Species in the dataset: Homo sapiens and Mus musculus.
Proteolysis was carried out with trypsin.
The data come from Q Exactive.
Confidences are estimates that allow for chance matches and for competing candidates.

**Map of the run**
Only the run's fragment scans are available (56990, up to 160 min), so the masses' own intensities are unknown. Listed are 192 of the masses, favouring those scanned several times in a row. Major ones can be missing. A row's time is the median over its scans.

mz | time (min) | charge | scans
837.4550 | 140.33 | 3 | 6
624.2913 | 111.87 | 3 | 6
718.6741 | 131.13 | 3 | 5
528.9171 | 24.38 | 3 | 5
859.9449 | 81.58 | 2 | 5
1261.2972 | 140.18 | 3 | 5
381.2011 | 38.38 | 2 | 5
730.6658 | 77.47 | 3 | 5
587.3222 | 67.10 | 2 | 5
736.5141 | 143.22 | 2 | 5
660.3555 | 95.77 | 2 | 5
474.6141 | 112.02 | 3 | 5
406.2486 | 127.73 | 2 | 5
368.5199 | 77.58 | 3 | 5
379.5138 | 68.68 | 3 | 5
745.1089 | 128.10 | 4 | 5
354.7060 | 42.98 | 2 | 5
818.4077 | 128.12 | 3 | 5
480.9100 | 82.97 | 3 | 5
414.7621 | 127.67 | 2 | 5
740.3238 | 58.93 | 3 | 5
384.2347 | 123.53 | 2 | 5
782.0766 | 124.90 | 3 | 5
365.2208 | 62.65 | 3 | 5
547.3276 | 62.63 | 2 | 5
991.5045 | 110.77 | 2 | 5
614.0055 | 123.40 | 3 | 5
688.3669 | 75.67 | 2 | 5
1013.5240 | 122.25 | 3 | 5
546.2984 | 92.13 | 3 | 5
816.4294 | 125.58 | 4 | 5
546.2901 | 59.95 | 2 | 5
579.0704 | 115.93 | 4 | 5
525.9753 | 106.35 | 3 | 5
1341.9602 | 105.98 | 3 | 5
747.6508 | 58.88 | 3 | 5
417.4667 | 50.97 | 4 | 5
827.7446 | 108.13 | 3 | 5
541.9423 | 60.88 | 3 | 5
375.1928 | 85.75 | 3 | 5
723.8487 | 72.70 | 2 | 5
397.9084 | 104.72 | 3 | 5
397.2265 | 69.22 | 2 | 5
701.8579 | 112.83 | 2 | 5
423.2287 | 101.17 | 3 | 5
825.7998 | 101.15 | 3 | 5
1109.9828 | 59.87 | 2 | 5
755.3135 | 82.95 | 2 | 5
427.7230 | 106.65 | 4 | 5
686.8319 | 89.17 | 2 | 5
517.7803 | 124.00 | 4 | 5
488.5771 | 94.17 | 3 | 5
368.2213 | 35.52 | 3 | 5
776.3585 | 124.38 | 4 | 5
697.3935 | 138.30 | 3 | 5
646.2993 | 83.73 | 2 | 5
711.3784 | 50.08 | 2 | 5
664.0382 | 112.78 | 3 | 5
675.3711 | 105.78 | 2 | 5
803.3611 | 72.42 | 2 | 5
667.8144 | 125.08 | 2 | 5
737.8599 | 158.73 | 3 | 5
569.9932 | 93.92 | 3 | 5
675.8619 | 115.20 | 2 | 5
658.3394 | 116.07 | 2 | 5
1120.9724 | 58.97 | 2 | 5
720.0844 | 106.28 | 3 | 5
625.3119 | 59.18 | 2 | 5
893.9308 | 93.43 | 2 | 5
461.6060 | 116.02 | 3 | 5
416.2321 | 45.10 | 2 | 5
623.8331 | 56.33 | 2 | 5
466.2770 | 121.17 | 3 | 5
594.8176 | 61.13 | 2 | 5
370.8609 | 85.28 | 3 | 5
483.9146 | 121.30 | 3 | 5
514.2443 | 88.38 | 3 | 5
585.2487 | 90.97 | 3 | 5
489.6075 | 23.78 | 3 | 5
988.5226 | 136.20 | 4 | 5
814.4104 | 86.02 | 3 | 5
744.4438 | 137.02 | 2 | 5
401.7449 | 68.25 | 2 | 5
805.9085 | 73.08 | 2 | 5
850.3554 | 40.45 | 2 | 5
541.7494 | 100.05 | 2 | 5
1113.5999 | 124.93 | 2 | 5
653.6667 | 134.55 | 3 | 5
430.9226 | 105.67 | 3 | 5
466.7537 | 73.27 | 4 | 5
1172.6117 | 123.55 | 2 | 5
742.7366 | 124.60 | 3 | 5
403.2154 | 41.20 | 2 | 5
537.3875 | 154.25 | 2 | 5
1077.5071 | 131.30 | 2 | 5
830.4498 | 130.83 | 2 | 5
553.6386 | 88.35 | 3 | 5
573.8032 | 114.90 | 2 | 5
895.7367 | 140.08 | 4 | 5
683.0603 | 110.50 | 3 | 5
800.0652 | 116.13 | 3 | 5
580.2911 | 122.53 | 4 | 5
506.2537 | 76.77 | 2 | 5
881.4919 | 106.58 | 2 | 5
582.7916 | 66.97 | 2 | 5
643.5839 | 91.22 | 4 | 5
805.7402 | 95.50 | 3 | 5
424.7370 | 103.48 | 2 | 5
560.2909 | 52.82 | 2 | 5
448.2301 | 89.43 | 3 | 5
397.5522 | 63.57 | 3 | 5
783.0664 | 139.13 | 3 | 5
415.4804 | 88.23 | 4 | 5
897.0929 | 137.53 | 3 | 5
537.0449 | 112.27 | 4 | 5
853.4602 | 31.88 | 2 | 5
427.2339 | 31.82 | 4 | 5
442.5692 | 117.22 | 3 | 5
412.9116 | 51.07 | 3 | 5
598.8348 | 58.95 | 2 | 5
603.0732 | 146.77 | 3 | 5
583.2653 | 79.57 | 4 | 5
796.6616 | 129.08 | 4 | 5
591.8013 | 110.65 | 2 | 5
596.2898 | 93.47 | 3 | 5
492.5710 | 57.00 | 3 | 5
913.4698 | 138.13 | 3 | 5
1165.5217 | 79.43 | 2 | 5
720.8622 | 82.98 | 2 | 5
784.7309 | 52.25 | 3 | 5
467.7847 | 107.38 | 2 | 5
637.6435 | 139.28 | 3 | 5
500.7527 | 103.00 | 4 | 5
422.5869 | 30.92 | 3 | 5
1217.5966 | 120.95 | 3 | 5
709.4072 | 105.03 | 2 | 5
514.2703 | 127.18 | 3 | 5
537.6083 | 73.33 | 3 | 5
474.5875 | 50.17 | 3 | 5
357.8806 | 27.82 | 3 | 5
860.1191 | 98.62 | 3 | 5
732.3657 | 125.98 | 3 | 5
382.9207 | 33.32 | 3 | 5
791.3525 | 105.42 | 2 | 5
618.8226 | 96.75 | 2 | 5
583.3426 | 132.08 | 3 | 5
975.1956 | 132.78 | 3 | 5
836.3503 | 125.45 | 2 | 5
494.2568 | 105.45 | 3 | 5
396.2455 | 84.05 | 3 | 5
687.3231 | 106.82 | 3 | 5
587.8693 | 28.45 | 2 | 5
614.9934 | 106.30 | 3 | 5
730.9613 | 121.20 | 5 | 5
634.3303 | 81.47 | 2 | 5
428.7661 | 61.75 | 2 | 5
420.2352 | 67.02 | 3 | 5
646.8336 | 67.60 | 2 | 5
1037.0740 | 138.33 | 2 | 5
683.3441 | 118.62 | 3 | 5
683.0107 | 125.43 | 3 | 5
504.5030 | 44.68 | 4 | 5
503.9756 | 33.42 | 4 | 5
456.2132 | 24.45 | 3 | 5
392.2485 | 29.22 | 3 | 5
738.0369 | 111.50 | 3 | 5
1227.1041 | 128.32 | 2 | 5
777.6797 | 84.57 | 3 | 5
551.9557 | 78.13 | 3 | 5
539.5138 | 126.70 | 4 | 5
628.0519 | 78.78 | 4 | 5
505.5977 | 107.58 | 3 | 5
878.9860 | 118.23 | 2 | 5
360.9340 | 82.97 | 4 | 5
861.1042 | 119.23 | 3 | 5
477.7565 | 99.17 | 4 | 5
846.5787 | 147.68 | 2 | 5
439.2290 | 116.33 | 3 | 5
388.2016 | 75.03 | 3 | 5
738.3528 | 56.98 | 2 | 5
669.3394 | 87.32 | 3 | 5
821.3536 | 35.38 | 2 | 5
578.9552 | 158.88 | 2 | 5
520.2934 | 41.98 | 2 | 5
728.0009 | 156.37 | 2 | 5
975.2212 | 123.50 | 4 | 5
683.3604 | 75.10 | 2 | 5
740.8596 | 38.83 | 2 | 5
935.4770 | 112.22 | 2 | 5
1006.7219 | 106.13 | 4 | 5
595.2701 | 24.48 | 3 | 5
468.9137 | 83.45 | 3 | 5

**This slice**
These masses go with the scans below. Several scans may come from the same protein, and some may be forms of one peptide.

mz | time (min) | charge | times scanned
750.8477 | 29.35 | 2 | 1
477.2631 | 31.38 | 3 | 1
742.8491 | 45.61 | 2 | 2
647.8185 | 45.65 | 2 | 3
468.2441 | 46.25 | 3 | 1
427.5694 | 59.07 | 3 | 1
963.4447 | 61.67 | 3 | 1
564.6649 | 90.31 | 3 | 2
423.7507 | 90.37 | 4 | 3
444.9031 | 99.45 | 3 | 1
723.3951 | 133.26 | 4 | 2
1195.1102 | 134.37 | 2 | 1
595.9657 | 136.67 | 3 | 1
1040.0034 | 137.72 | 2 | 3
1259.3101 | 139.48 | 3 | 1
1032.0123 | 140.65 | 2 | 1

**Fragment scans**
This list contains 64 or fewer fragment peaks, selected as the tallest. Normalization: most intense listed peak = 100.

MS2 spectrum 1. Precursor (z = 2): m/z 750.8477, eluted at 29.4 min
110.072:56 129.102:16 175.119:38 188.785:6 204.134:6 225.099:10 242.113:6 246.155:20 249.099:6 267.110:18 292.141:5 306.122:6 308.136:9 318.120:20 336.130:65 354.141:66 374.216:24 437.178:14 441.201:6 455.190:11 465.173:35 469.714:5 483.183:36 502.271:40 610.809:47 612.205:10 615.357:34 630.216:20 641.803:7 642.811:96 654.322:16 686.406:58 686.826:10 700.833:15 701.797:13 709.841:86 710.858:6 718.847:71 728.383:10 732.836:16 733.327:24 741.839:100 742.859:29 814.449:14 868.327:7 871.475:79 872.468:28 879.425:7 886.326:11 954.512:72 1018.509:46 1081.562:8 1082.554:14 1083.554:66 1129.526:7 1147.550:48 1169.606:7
Peaks accounted for: {"110.072": "immonium H", "175.119": "y1", "225.099": "int(SH)", "246.155": "y2", "249.099": "int(HE-H2O)", "267.110": "int(HE)", "336.130": "b3-H2O", "354.141": "b3", "374.216": "y3", "455.190": "a4", "465.173": "b4-H2O", "483.183": "b4", "502.271": "y4", "610.809": "y11-CH4SO++", "612.205": "b5-H2O", "615.357": "y5", "630.216": "b5", "642.811": "y11++", "718.847": "p-CH4SO++", "741.839": "p-H2O++", "814.449": "y7", "868.327": "b8-H2O", "871.475": "y8", "886.326": "b8", "954.512": "y9-CH4SO", "1018.509": "y9", "1083.554": "y10-CH4SO", "1129.526": "y10-H2O", "1147.550": "y10"}
Match: ESHEM[Oxidation]GQALQQAR (prob. 0.99)
Protein: Sperm-associated antigen 5 (SPAG5, Q96R06)

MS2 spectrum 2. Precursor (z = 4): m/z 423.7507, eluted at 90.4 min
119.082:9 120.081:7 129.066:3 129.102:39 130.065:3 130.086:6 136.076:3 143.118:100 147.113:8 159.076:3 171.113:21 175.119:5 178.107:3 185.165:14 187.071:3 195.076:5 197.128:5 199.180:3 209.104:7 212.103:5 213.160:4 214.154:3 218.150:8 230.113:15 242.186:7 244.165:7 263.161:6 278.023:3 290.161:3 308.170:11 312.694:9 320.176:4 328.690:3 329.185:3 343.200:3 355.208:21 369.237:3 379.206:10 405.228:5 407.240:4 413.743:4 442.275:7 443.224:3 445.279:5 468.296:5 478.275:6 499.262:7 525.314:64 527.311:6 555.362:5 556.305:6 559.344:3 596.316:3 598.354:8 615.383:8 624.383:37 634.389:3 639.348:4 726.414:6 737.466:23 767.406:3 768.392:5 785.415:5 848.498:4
Peaks accounted for: {"129.102": "y1-H2O", "130.086": "y1-NH3", "143.118": "a2", "147.113": "y1", "159.076": "int(DA-CO)", "171.113": "b2", "178.107": "y3++", "185.165": "int(LV-CO)", "187.071": "int(DA)", "209.104": "int(HA)", "212.103": "int(QT-H2O)", "213.160": "int(LV)", "218.150": "y2", "230.113": "int(QT)", "242.186": "int(LK)", "263.161": "y5++", "308.170": "int(GLH)", "312.694": "y6++", "343.200": "int(TQL)", "355.208": "y3", "369.237": "y7++", "379.206": "int(GLHA)", "405.228": "b8-H2O++", "407.240": "int(VGLH)", "443.224": "int(KDAQ)", "468.296": "y4", "525.314": "y5", "598.354": "b6", "624.383": "y6", "726.414": "b7", "737.466": "y7", "848.498": "y8-NH3"}
Match: GLLKDAQTQLVGLHAK (prob. 0.99)
Protein: Sperm-associated antigen 5 (SPAG5, Q96R06)

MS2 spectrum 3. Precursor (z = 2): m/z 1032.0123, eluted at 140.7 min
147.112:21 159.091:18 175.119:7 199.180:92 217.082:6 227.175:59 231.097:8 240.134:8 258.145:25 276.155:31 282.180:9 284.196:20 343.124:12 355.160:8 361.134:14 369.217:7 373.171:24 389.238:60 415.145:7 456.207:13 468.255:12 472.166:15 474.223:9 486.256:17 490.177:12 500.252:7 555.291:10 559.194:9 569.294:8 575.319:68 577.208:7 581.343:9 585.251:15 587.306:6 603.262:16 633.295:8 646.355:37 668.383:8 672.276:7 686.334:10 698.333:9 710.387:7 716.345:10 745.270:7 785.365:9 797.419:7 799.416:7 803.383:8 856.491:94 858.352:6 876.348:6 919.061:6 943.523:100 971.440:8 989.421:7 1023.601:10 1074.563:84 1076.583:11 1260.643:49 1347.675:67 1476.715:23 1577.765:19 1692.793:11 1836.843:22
Peaks accounted for: {"147.112": "y1", "159.091": "immonium W", "199.180": "a2", "217.082": "int(DT)", "227.175": "b2", "231.097": "int(TE)", "258.145": "y2-H2O", "276.155": "y2", "282.180": "int(PLA)", "284.196": "b3", "361.134": "int(GSDT)", "373.171": "int(LGSD)", "389.238": "y3", "486.256": "b5", "500.252": "int(AWLE)", "569.294": "b6-H2O", "575.319": "y4", "581.343": "int(PLAWL)", "587.306": "b6", "646.355": "y5", "698.333": "b7-H2O", "710.387": "int(PLAWLE)", "716.345": "b7", "785.365": "b8-H2O", "803.383": "b8", "856.491": "y7", "943.523": "y8", "971.440": "b9-H2O", "1074.563": "y9", "1260.643": "y10", "1347.675": "y11", "1476.715": "y12", "1577.765": "y13", "1692.793": "y14", "1836.843": "y16"}
Match: ILGSDTESWMSPLAWLEK (prob. 0.99)
Protein: Sperm-associated antigen 5 (SPAG5, Q96R06)

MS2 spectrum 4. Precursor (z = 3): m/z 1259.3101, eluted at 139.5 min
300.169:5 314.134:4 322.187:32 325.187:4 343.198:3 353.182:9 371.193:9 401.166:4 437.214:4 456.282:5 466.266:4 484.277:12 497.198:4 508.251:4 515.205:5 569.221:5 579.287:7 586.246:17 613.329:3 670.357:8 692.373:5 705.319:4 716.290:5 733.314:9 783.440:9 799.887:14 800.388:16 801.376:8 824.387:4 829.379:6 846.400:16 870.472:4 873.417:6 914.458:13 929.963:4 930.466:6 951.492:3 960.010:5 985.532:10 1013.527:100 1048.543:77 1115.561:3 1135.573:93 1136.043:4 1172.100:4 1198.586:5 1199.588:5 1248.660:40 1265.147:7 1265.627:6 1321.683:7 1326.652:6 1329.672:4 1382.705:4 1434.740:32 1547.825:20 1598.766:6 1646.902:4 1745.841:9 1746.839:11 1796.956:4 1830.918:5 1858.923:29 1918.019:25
Peaks accounted for: {"300.169": "int(LW)", "314.134": "int(PSE)", "322.187": "y2", "371.193": "int(PSSV)", "401.166": "int(PSES)", "437.214": "y3", "484.277": "int(PSSVL)", "508.251": "y4", "579.287": "y5", "586.246": "int(PSESNA)", "670.357": "int(PSSVLW)", "692.373": "y6", "799.887": "b15++", "800.388": "b15++ iso1", "801.376": "b7", "873.417": "b16++", "914.458": "b8", "929.963": "b17++", "930.466": "b17++ iso1", "951.492": "y9", "985.532": "a9", "1013.527": "b9", "1048.543": "y10", "1135.573": "y11", "1248.660": "y12", "1326.652": "b12", "1434.740": "y13", "1547.825": "y14", "1598.766": "b15", "1646.902": "y15", "1745.841": "b16", "1746.839": "b16 iso1", "1830.918": "a17", "1858.923": "b17", "1918.019": "y18"}
Match: TEAVREDLVPSESNAFLPSSVLWLSPSTALAADFR (prob. 0.99)
Protein: Sperm-associated antigen 5 (SPAG5, Q96R06)

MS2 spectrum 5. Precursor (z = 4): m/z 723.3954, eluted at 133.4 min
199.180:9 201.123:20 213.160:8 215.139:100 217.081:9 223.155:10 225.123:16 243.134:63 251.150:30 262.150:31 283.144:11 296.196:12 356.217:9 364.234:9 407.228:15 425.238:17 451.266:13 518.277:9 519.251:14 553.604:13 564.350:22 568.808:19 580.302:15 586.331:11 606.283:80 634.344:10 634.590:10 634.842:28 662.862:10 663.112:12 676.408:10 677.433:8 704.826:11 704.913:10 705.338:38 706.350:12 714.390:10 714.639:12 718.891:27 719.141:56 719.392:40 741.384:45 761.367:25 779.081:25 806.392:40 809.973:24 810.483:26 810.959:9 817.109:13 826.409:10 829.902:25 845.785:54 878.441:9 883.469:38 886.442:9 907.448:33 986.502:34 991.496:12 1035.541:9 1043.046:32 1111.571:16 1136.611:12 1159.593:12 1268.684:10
Peaks accounted for: {"201.123": "int(IS)", "215.139": "a2", "217.081": "int(ES)", "223.155": "int(LH-CO)", "225.123": "b2-H2O", "243.134": "b2", "251.150": "int(LH)", "262.150": "y2", "356.217": "b3", "364.234": "int(LLH)", "425.238": "b4-H2O", "451.266": "int(SLLH)", "518.277": "y9++", "519.251": "y4", "553.604": "y14+++", "606.283": "y5", "634.590": "y22++++", "634.842": "y22++++ iso1", "662.862": "y23++++", "663.112": "y23++++ iso1", "676.408": "b12-H2O++", "704.826": "y12++", "718.891": "p-H2O++++", "719.141": "p-NH3++++", "719.392": "p-NH3++++ iso1", "741.384": "y19+++", "761.367": "y13++", "779.081": "y20+++", "806.392": "y7", "829.902": "y14++", "845.785": "y22+++", "886.442": "y15++", "907.448": "y8", "986.502": "y17++", "1035.541": "y9", "1043.046": "y18++", "1111.571": "y19++", "1159.593": "y20-NH3++"}
Match: ELISLLHLSLLHLEEDKTTVSQESR (prob. 0.99)
Protein: Sperm-associated antigen 5 (SPAG5, Q96R06)

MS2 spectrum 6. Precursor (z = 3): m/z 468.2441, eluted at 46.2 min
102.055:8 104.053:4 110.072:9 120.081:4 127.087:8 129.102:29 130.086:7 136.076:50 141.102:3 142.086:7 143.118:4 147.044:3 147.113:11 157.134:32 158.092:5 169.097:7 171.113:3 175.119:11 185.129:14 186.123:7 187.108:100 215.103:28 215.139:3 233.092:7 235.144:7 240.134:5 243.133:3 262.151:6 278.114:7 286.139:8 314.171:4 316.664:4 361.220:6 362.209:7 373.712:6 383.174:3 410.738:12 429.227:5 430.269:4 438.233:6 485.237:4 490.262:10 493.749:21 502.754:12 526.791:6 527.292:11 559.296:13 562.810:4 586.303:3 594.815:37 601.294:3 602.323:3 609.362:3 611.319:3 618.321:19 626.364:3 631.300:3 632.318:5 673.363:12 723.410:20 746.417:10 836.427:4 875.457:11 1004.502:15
Peaks accounted for: {"102.055": "immonium E", "143.118": "int(VA-CO)", "157.134": "int(AI-CO)", "158.092": "y1-NH3", "171.113": "int(VA)", "175.119": "y1", "185.129": "int(AI)", "187.108": "a2", "215.103": "b2", "215.139": "int(IE-CO)", "243.133": "int(IE)", "262.151": "y2", "286.139": "b3", "314.171": "int(AIE)", "361.220": "y3", "373.712": "y6++", "429.227": "y7-H2O++", "438.233": "y7++", "490.262": "y4", "493.749": "y8-H2O++", "502.754": "y8++", "559.296": "y9++", "586.303": "y10-NH3++", "594.815": "y10++", "601.294": "y5-NH3", "618.321": "y5", "746.417": "y6", "875.457": "y7", "1004.502": "y8"}
Match: DVAIEEKQEVSR (prob. 0.99)
Protein: Sperm-associated antigen 5 (SPAG5, Q96R06)

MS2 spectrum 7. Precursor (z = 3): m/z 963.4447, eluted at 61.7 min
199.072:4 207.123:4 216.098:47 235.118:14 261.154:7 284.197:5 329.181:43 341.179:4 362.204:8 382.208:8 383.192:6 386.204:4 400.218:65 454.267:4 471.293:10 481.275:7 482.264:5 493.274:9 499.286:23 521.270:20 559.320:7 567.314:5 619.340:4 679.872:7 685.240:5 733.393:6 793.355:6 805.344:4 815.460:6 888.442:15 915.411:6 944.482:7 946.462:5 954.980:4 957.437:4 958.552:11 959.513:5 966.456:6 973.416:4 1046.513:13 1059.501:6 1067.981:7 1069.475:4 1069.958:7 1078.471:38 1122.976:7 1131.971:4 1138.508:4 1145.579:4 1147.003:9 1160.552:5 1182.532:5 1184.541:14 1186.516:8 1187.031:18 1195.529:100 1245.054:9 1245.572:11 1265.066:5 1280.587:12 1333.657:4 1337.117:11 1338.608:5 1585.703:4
Peaks accounted for: no assignments
Match: no reliable match

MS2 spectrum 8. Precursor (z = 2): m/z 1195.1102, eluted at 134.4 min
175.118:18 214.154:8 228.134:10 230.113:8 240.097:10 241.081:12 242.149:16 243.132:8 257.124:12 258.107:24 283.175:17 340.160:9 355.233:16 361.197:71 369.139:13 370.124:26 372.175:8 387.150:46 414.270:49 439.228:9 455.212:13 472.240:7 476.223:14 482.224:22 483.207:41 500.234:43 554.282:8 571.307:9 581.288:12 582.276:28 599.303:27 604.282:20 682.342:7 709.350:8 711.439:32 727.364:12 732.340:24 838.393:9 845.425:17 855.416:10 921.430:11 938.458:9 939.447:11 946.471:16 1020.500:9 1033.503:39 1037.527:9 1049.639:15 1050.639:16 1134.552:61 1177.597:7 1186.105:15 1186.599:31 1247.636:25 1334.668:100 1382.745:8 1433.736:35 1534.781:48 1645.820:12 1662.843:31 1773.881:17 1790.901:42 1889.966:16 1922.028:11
Peaks accounted for: {"175.118": "y1", "228.134": "int(VQ)", "230.113": "a2", "240.097": "b2-H2O", "241.081": "b2-NH3", "243.132": "int(EL)", "257.124": "int(QQ)", "258.107": "b2", "361.197": "y2", "369.139": "b3-H2O", "370.124": "b3-NH3", "372.175": "int(EEL)", "387.150": "b3", "472.240": "a4", "476.223": "y3", "482.224": "b4-H2O", "483.207": "b4-NH3", "500.234": "b4", "571.307": "a5", "581.288": "b5-H2O", "582.276": "b5-NH3", "599.303": "b5", "604.282": "y4", "709.350": "b6-H2O", "727.364": "b6", "732.340": "y5", "838.393": "b7-NH3", "845.425": "y6", "855.416": "b7", "938.458": "b8-H2O", "939.447": "b8-NH3", "946.471": "y7", "1033.503": "y8", "1037.527": "b9-H2O", "1134.552": "y9", "1186.105": "p-H2O++", "1186.599": "p-H2O++ iso1", "1247.636": "y10", "1334.668": "y11", "1433.736": "y12", "1534.781": "y13", "1645.820": "y14-NH3", "1662.843": "y14", "1773.881": "y15-NH3", "1790.901": "y15", "1889.966": "y16"}
Match: QEELVQQTVSLTSTLQQDWR (prob. 0.90)
Protein: Sperm-associated antigen 5 (SPAG5, Q96R06)
Likely co-fragmented peptide: QILLGPNTGLSGGMPGALPSLPGKI [z=2] - b2 242.149, b3 355.233, y4 414.270, y7 711.439, y11 1049.639

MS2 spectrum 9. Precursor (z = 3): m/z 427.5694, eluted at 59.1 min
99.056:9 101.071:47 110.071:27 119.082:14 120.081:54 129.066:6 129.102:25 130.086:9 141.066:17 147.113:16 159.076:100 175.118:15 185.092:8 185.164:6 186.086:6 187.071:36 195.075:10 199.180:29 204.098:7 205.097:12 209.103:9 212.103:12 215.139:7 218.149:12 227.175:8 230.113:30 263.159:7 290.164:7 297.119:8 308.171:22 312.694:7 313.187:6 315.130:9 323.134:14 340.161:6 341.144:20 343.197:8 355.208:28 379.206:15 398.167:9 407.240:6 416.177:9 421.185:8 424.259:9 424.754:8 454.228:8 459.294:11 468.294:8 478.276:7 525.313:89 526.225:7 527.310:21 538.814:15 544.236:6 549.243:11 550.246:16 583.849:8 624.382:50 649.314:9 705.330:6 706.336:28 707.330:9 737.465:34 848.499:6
Against scan 2, the neutral mass is about 411.29 Da lighter. Recurring here: that scan's y2, y3, y4, y5, y5++, y6, y6++ and y7. Shifted by that mass: that scan's b6 to 187.071 (b2 here), b7 to 315.130 (b3 here).
Peaks accounted for: {"101.071": "immonium Q", "110.071": "immonium H", "129.102": "y1-H2O", "130.086": "y1-NH3", "147.113": "y1", "159.076": "a2", "187.071": "b2", "209.103": "int(HA)", "212.103": "int(QT-H2O)", "218.149": "y2", "230.113": "int(QT)", "263.159": "y5++", "297.119": "b3-H2O", "308.171": "int(GLH)", "312.694": "y6++", "315.130": "b3", "343.197": "int(TQL)", "355.208": "y3", "379.206": "int(GLHA)", "398.167": "b4-H2O", "407.240": "int(VGLH)", "416.177": "b4", "424.754": "y8-NH3++", "468.294": "y4", "525.313": "y5", "526.225": "b5-H2O", "538.814": "y10-H2O++", "544.236": "b5", "624.382": "y6", "737.465": "y7", "848.499": "y8-NH3"}
Match: DAQTQLVGLHAK (prob. 0.99)
Protein: Sperm-associated antigen 5 (SPAG5, Q96R06)

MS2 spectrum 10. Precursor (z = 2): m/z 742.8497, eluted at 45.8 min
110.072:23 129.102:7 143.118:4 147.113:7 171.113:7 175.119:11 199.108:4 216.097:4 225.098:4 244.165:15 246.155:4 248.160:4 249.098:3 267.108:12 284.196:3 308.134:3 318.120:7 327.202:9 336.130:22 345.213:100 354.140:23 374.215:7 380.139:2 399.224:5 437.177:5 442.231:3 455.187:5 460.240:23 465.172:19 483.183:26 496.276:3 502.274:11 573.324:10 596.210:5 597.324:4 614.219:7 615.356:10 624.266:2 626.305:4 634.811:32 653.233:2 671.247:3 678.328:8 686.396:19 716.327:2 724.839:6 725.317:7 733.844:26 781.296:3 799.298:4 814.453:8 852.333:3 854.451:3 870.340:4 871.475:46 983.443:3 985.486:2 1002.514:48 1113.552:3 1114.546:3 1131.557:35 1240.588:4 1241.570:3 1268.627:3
Compared with scan 1, this peptide measures about 16.00 Da lighter. The peaks in common include scan 1's b4, y1, y2, y3, y4, y5, y7 and y8. Moved by the same mass, divided by the ion's charge: scan 1's b5 to 614.219, b8 to 870.340, y9 to 1002.514, y10 to 1131.557, y11++ to 634.811.
Peaks accounted for: {"110.072": "immonium H", "175.119": "y1", "225.098": "int(SH)", "246.155": "y2", "249.098": "int(HE-H2O)", "267.108": "int(HE)", "336.130": "b6++", "354.140": "b3", "374.215": "y3", "455.187": "a4", "465.172": "b4-H2O", "483.183": "b4", "502.274": "y4", "596.210": "b5-H2O", "614.219": "b5", "615.356": "y5", "626.305": "y11-NH3++", "634.811": "y11++", "653.233": "b6-H2O", "671.247": "b6", "678.328": "y12++", "686.396": "y6", "733.844": "p-H2O++", "781.296": "b7-H2O", "799.298": "b7", "814.453": "y7", "852.333": "b8-H2O", "854.451": "y8-NH3", "870.340": "b8", "871.475": "y8", "985.486": "y9-NH3", "1002.514": "y9", "1113.552": "y10-H2O", "1114.546": "y10-H2O iso1", "1131.557": "y10", "1268.627": "y11"}
Match: ESHEMGQALQQAR (prob. 0.99)
Protein: Sperm-associated antigen 5 (SPAG5, Q96R06)

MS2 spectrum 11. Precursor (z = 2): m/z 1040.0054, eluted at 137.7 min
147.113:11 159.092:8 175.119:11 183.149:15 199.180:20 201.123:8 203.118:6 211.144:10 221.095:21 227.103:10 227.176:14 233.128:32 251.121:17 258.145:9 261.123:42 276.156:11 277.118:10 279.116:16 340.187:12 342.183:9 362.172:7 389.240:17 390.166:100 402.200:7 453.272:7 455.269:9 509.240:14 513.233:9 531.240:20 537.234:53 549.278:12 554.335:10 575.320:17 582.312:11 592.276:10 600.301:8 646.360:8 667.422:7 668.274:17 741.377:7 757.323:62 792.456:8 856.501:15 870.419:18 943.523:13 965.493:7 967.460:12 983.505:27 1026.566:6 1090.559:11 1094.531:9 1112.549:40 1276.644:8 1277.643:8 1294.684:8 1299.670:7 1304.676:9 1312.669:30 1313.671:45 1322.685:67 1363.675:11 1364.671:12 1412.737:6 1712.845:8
Against scan 3, the neutral mass is about 15.99 Da heavier. Shared peaks include that scan's b2, y1, y2, y3, y4, y5, y7 and y8. Shifted by that mass: scan 3's y9 to 1090.559, y10 to 1276.644, y11 to 1363.675.
Peaks accounted for: {"147.113": "y1", "159.092": "immonium W", "199.180": "a2", "227.176": "b2", "258.145": "y2-H2O", "276.156": "y2", "389.240": "y3", "575.320": "y4", "646.360": "y5", "856.501": "y7", "943.523": "y8", "1026.566": "y9-CH4SO", "1090.559": "y9", "1276.644": "y10", "1277.643": "y10 iso1", "1299.670": "y11-CH4SO", "1363.675": "y11", "1364.671": "y11 iso1"}
Match: ILGSDTESWM[Oxidation]SPLAWLEK (prob. 0.99)
Protein: Sperm-associated antigen 5 (SPAG5, Q96R06)

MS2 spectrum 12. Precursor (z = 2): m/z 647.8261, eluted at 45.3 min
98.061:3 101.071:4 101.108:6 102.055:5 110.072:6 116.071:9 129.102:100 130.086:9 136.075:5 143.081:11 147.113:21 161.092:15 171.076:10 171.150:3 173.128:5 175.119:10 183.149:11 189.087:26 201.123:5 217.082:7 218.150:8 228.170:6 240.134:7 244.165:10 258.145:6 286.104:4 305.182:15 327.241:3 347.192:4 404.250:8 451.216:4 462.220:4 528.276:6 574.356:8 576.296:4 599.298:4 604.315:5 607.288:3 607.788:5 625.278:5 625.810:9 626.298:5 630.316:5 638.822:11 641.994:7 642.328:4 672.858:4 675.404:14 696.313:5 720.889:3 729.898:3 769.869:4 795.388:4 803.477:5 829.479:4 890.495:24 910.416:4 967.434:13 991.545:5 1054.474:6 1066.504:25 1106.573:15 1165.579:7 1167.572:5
Peaks accounted for: {"101.071": "immonium Q", "101.108": "immonium K", "129.102": "y1-H2O", "130.086": "y1-NH3", "147.113": "y1", "161.092": "a2", "171.076": "b2-H2O", "189.087": "b2", "240.134": "int(VGT-H2O)", "258.145": "int(VGT)", "286.104": "b3-H2O", "305.182": "y3", "404.250": "y4", "574.356": "y6", "604.315": "y12++", "638.822": "p-H2O++", "675.404": "y7", "890.495": "y9", "991.545": "y10", "1106.573": "y11"}
Match: STN[Deamidated]TSQTGLVGTK (prob. 0.99)
Protein: Sperm-associated antigen 5 (SPAG5, Q96R06)

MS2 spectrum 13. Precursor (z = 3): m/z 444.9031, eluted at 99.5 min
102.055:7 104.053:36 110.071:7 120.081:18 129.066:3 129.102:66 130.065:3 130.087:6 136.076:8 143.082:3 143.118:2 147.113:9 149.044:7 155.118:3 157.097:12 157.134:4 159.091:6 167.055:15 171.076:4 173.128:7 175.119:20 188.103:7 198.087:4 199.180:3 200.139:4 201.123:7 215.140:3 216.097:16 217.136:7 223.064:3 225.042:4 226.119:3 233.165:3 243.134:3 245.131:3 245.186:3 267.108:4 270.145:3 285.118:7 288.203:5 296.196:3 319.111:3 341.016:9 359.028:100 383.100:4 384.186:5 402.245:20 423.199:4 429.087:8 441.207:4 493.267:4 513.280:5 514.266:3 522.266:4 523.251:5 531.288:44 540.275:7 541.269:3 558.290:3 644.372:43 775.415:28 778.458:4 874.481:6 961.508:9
Peaks accounted for: {"102.055": "immonium E", "104.053": "immonium M", "129.102": "a2", "157.097": "b2", "175.119": "y1", "188.103": "int(NT-CO)", "198.087": "int(NT-H2O)", "215.140": "int(LE-CO)", "216.097": "int(NT)", "217.136": "int(ML-CO)", "243.134": "int(LE)", "245.131": "int(ML)", "288.203": "y2", "402.245": "y3", "441.207": "b5-H2O", "513.280": "y4-H2O", "514.266": "y4-NH3", "531.288": "y4", "540.275": "b6-H2O", "558.290": "b6", "644.372": "y5", "775.415": "y6", "874.481": "y7", "961.508": "y8"}
Match: GVNTSVMLENLR (prob. 0.99)
Protein: Sperm-associated antigen 5 (SPAG5, Q96R06)

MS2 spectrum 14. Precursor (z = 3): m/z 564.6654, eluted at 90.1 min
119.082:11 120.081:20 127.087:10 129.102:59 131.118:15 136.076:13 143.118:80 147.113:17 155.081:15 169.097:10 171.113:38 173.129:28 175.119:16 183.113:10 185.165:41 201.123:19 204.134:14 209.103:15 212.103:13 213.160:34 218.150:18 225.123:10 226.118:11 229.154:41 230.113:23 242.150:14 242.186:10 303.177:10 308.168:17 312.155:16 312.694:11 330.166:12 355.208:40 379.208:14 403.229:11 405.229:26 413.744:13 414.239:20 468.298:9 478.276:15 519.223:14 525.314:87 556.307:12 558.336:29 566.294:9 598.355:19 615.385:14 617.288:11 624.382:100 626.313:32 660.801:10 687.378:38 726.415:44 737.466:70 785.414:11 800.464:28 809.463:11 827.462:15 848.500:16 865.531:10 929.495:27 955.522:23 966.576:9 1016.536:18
The same neutral mass as scan 2, at another charge and at about the same time. Shared peaks include scan 2's y1, y2, y3, y4, y5, y6, y6++ and y7.
Peaks accounted for: {"129.102": "y1-H2O", "143.118": "a2", "147.113": "y1", "171.113": "b2", "185.165": "int(LV-CO)", "201.123": "y2-NH3", "209.103": "int(HA)", "212.103": "int(QT-H2O)", "213.160": "int(LV)", "218.150": "y2", "230.113": "int(QT)", "242.150": "int(QL)", "242.186": "int(LK)", "312.694": "y6++", "355.208": "y3", "379.208": "int(GLHA)", "405.229": "b8-H2O++", "414.239": "b8++", "468.298": "y4", "525.314": "y5", "598.355": "b6", "624.382": "y6", "726.415": "b7", "737.466": "y7", "827.462": "b8", "848.500": "y8-NH3", "865.531": "y8", "955.522": "b9", "966.576": "y9"}
Match: GLLKDAQTQLVGLHAK (prob. 0.99)
Protein: Sperm-associated antigen 5 (SPAG5, Q96R06)
Likely co-fragmented peptide: LSELEAALQR [z=2] - y1 175.119, y2 303.177, b3 330.166, y5 558.336, y6 687.378, y7 800.464, y9 1016.536

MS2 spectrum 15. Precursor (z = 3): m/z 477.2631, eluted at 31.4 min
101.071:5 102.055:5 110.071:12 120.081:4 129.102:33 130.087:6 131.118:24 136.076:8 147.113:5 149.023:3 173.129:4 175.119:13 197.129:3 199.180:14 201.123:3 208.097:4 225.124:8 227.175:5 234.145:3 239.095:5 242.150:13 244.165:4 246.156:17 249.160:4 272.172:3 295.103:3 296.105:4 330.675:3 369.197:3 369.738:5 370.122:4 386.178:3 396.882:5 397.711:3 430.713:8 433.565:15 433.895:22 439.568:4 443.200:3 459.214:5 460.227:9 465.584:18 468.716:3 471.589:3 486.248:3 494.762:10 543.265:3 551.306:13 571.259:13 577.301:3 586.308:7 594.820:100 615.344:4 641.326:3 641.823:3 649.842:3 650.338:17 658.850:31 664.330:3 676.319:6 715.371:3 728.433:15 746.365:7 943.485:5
Peaks accounted for: {"101.071": "immonium Q", "102.055": "immonium E", "173.129": "int(SL-CO)", "175.119": "y1", "201.123": "int(SL)", "225.124": "b2-NH3", "242.150": "b2", "246.156": "y2", "330.675": "y5++", "396.882": "y10+++", "430.713": "y7++", "439.568": "y11+++", "471.589": "p-NH3+++", "486.248": "y8-NH3++", "494.762": "y8++", "551.306": "y9++", "586.308": "y10-NH3++", "594.820": "y10++", "649.842": "y11-H2O++", "650.338": "y11-NH3++", "658.850": "y11++"}
Match: LQSLKAEREEAR (prob. 0.99)
Protein: Sperm-associated antigen 5 (SPAG5, Q96R06)

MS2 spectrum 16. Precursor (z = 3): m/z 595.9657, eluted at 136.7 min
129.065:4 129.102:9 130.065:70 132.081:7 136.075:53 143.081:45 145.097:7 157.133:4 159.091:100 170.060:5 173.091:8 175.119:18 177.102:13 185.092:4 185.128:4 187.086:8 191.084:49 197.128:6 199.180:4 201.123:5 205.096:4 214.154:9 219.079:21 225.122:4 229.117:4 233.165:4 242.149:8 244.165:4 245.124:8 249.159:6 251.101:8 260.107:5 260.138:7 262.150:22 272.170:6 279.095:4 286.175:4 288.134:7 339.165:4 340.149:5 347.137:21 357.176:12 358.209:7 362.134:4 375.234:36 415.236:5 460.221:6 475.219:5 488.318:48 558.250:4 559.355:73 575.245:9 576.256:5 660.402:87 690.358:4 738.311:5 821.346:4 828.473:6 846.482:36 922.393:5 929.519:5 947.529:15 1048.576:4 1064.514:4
Peaks accounted for: {"136.075": "immonium Y", "145.097": "int(TA-CO)", "157.133": "int(AL-CO)", "159.091": "immonium W", "173.091": "int(TA)", "175.119": "y1", "185.128": "int(AL)", "191.084": "a2", "201.123": "int(LS)", "214.154": "int(QL-CO)", "219.079": "b2", "229.117": "int(LD)", "242.149": "int(QL)", "245.124": "y2-NH3", "251.101": "int(DY-CO)", "260.107": "int(MQ)", "260.138": "int(TW-CO)", "262.150": "y2", "279.095": "int(DY)", "286.175": "int(TAL)", "288.134": "int(TW)", "347.137": "b3", "357.176": "int(QLD)", "358.209": "y3-NH3", "375.234": "y3", "460.221": "b4", "488.318": "y4", "559.355": "y5", "575.245": "b5", "660.402": "y6", "738.311": "b6", "821.346": "b7-H2O", "828.473": "y7-H2O", "846.482": "y7", "922.393": "b8-H2O", "929.519": "y8-H2O", "947.529": "y8", "1048.576": "y9"}
Match: SMQLDYTTWTALLSR (prob. 0.99)
Protein: Sperm-associated antigen 5 (SPAG5, Q96R06)

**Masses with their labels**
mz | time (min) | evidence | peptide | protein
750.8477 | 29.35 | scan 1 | ESHEM[Oxidation]GQALQQAR | SPAG5
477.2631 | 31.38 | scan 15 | LQSLKAEREEAR | SPAG5
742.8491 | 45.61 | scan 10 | ESHEMGQALQQAR | SPAG5
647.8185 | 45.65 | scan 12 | STN[Deamidated]TSQTGLVGTK | SPAG5
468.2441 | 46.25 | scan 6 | DVAIEEKQEVSR | SPAG5
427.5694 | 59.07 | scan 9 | DAQTQLVGLHAK | SPAG5
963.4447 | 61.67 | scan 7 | no label | -
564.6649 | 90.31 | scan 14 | GLLKDAQTQLVGLHAK | SPAG5
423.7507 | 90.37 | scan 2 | GLLKDAQTQLVGLHAK | SPAG5
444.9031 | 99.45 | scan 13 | GVNTSVMLENLR | SPAG5
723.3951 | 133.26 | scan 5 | ELISLLHLSLLHLEEDKTTVSQESR | SPAG5
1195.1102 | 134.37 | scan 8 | QEELVQQTVSLTSTLQQDWR | SPAG5
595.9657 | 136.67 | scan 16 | SMQLDYTTWTALLSR | SPAG5
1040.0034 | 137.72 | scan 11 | ILGSDTESWM[Oxidation]SPLAWLEK | SPAG5
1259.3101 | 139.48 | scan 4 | TEAVREDLVPSESNAFLPSSVLWLSPSTALAADFR | SPAG5
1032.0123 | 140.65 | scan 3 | ILGSDTESWMSPLAWLEK | SPAG5

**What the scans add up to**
- Scans 1, 2, 3, 4, 5, 6, 8, 9, 10, 11, 12, 13, 14, 15 and 16: 12 peptides of Sperm-associated antigen 5 (SPAG5, Q96R06). These scans cover residues 225-259, 331-360, 397-409, 489-501, 513-537, 557-568, 611-661 and 681-692 of its 1193 residues.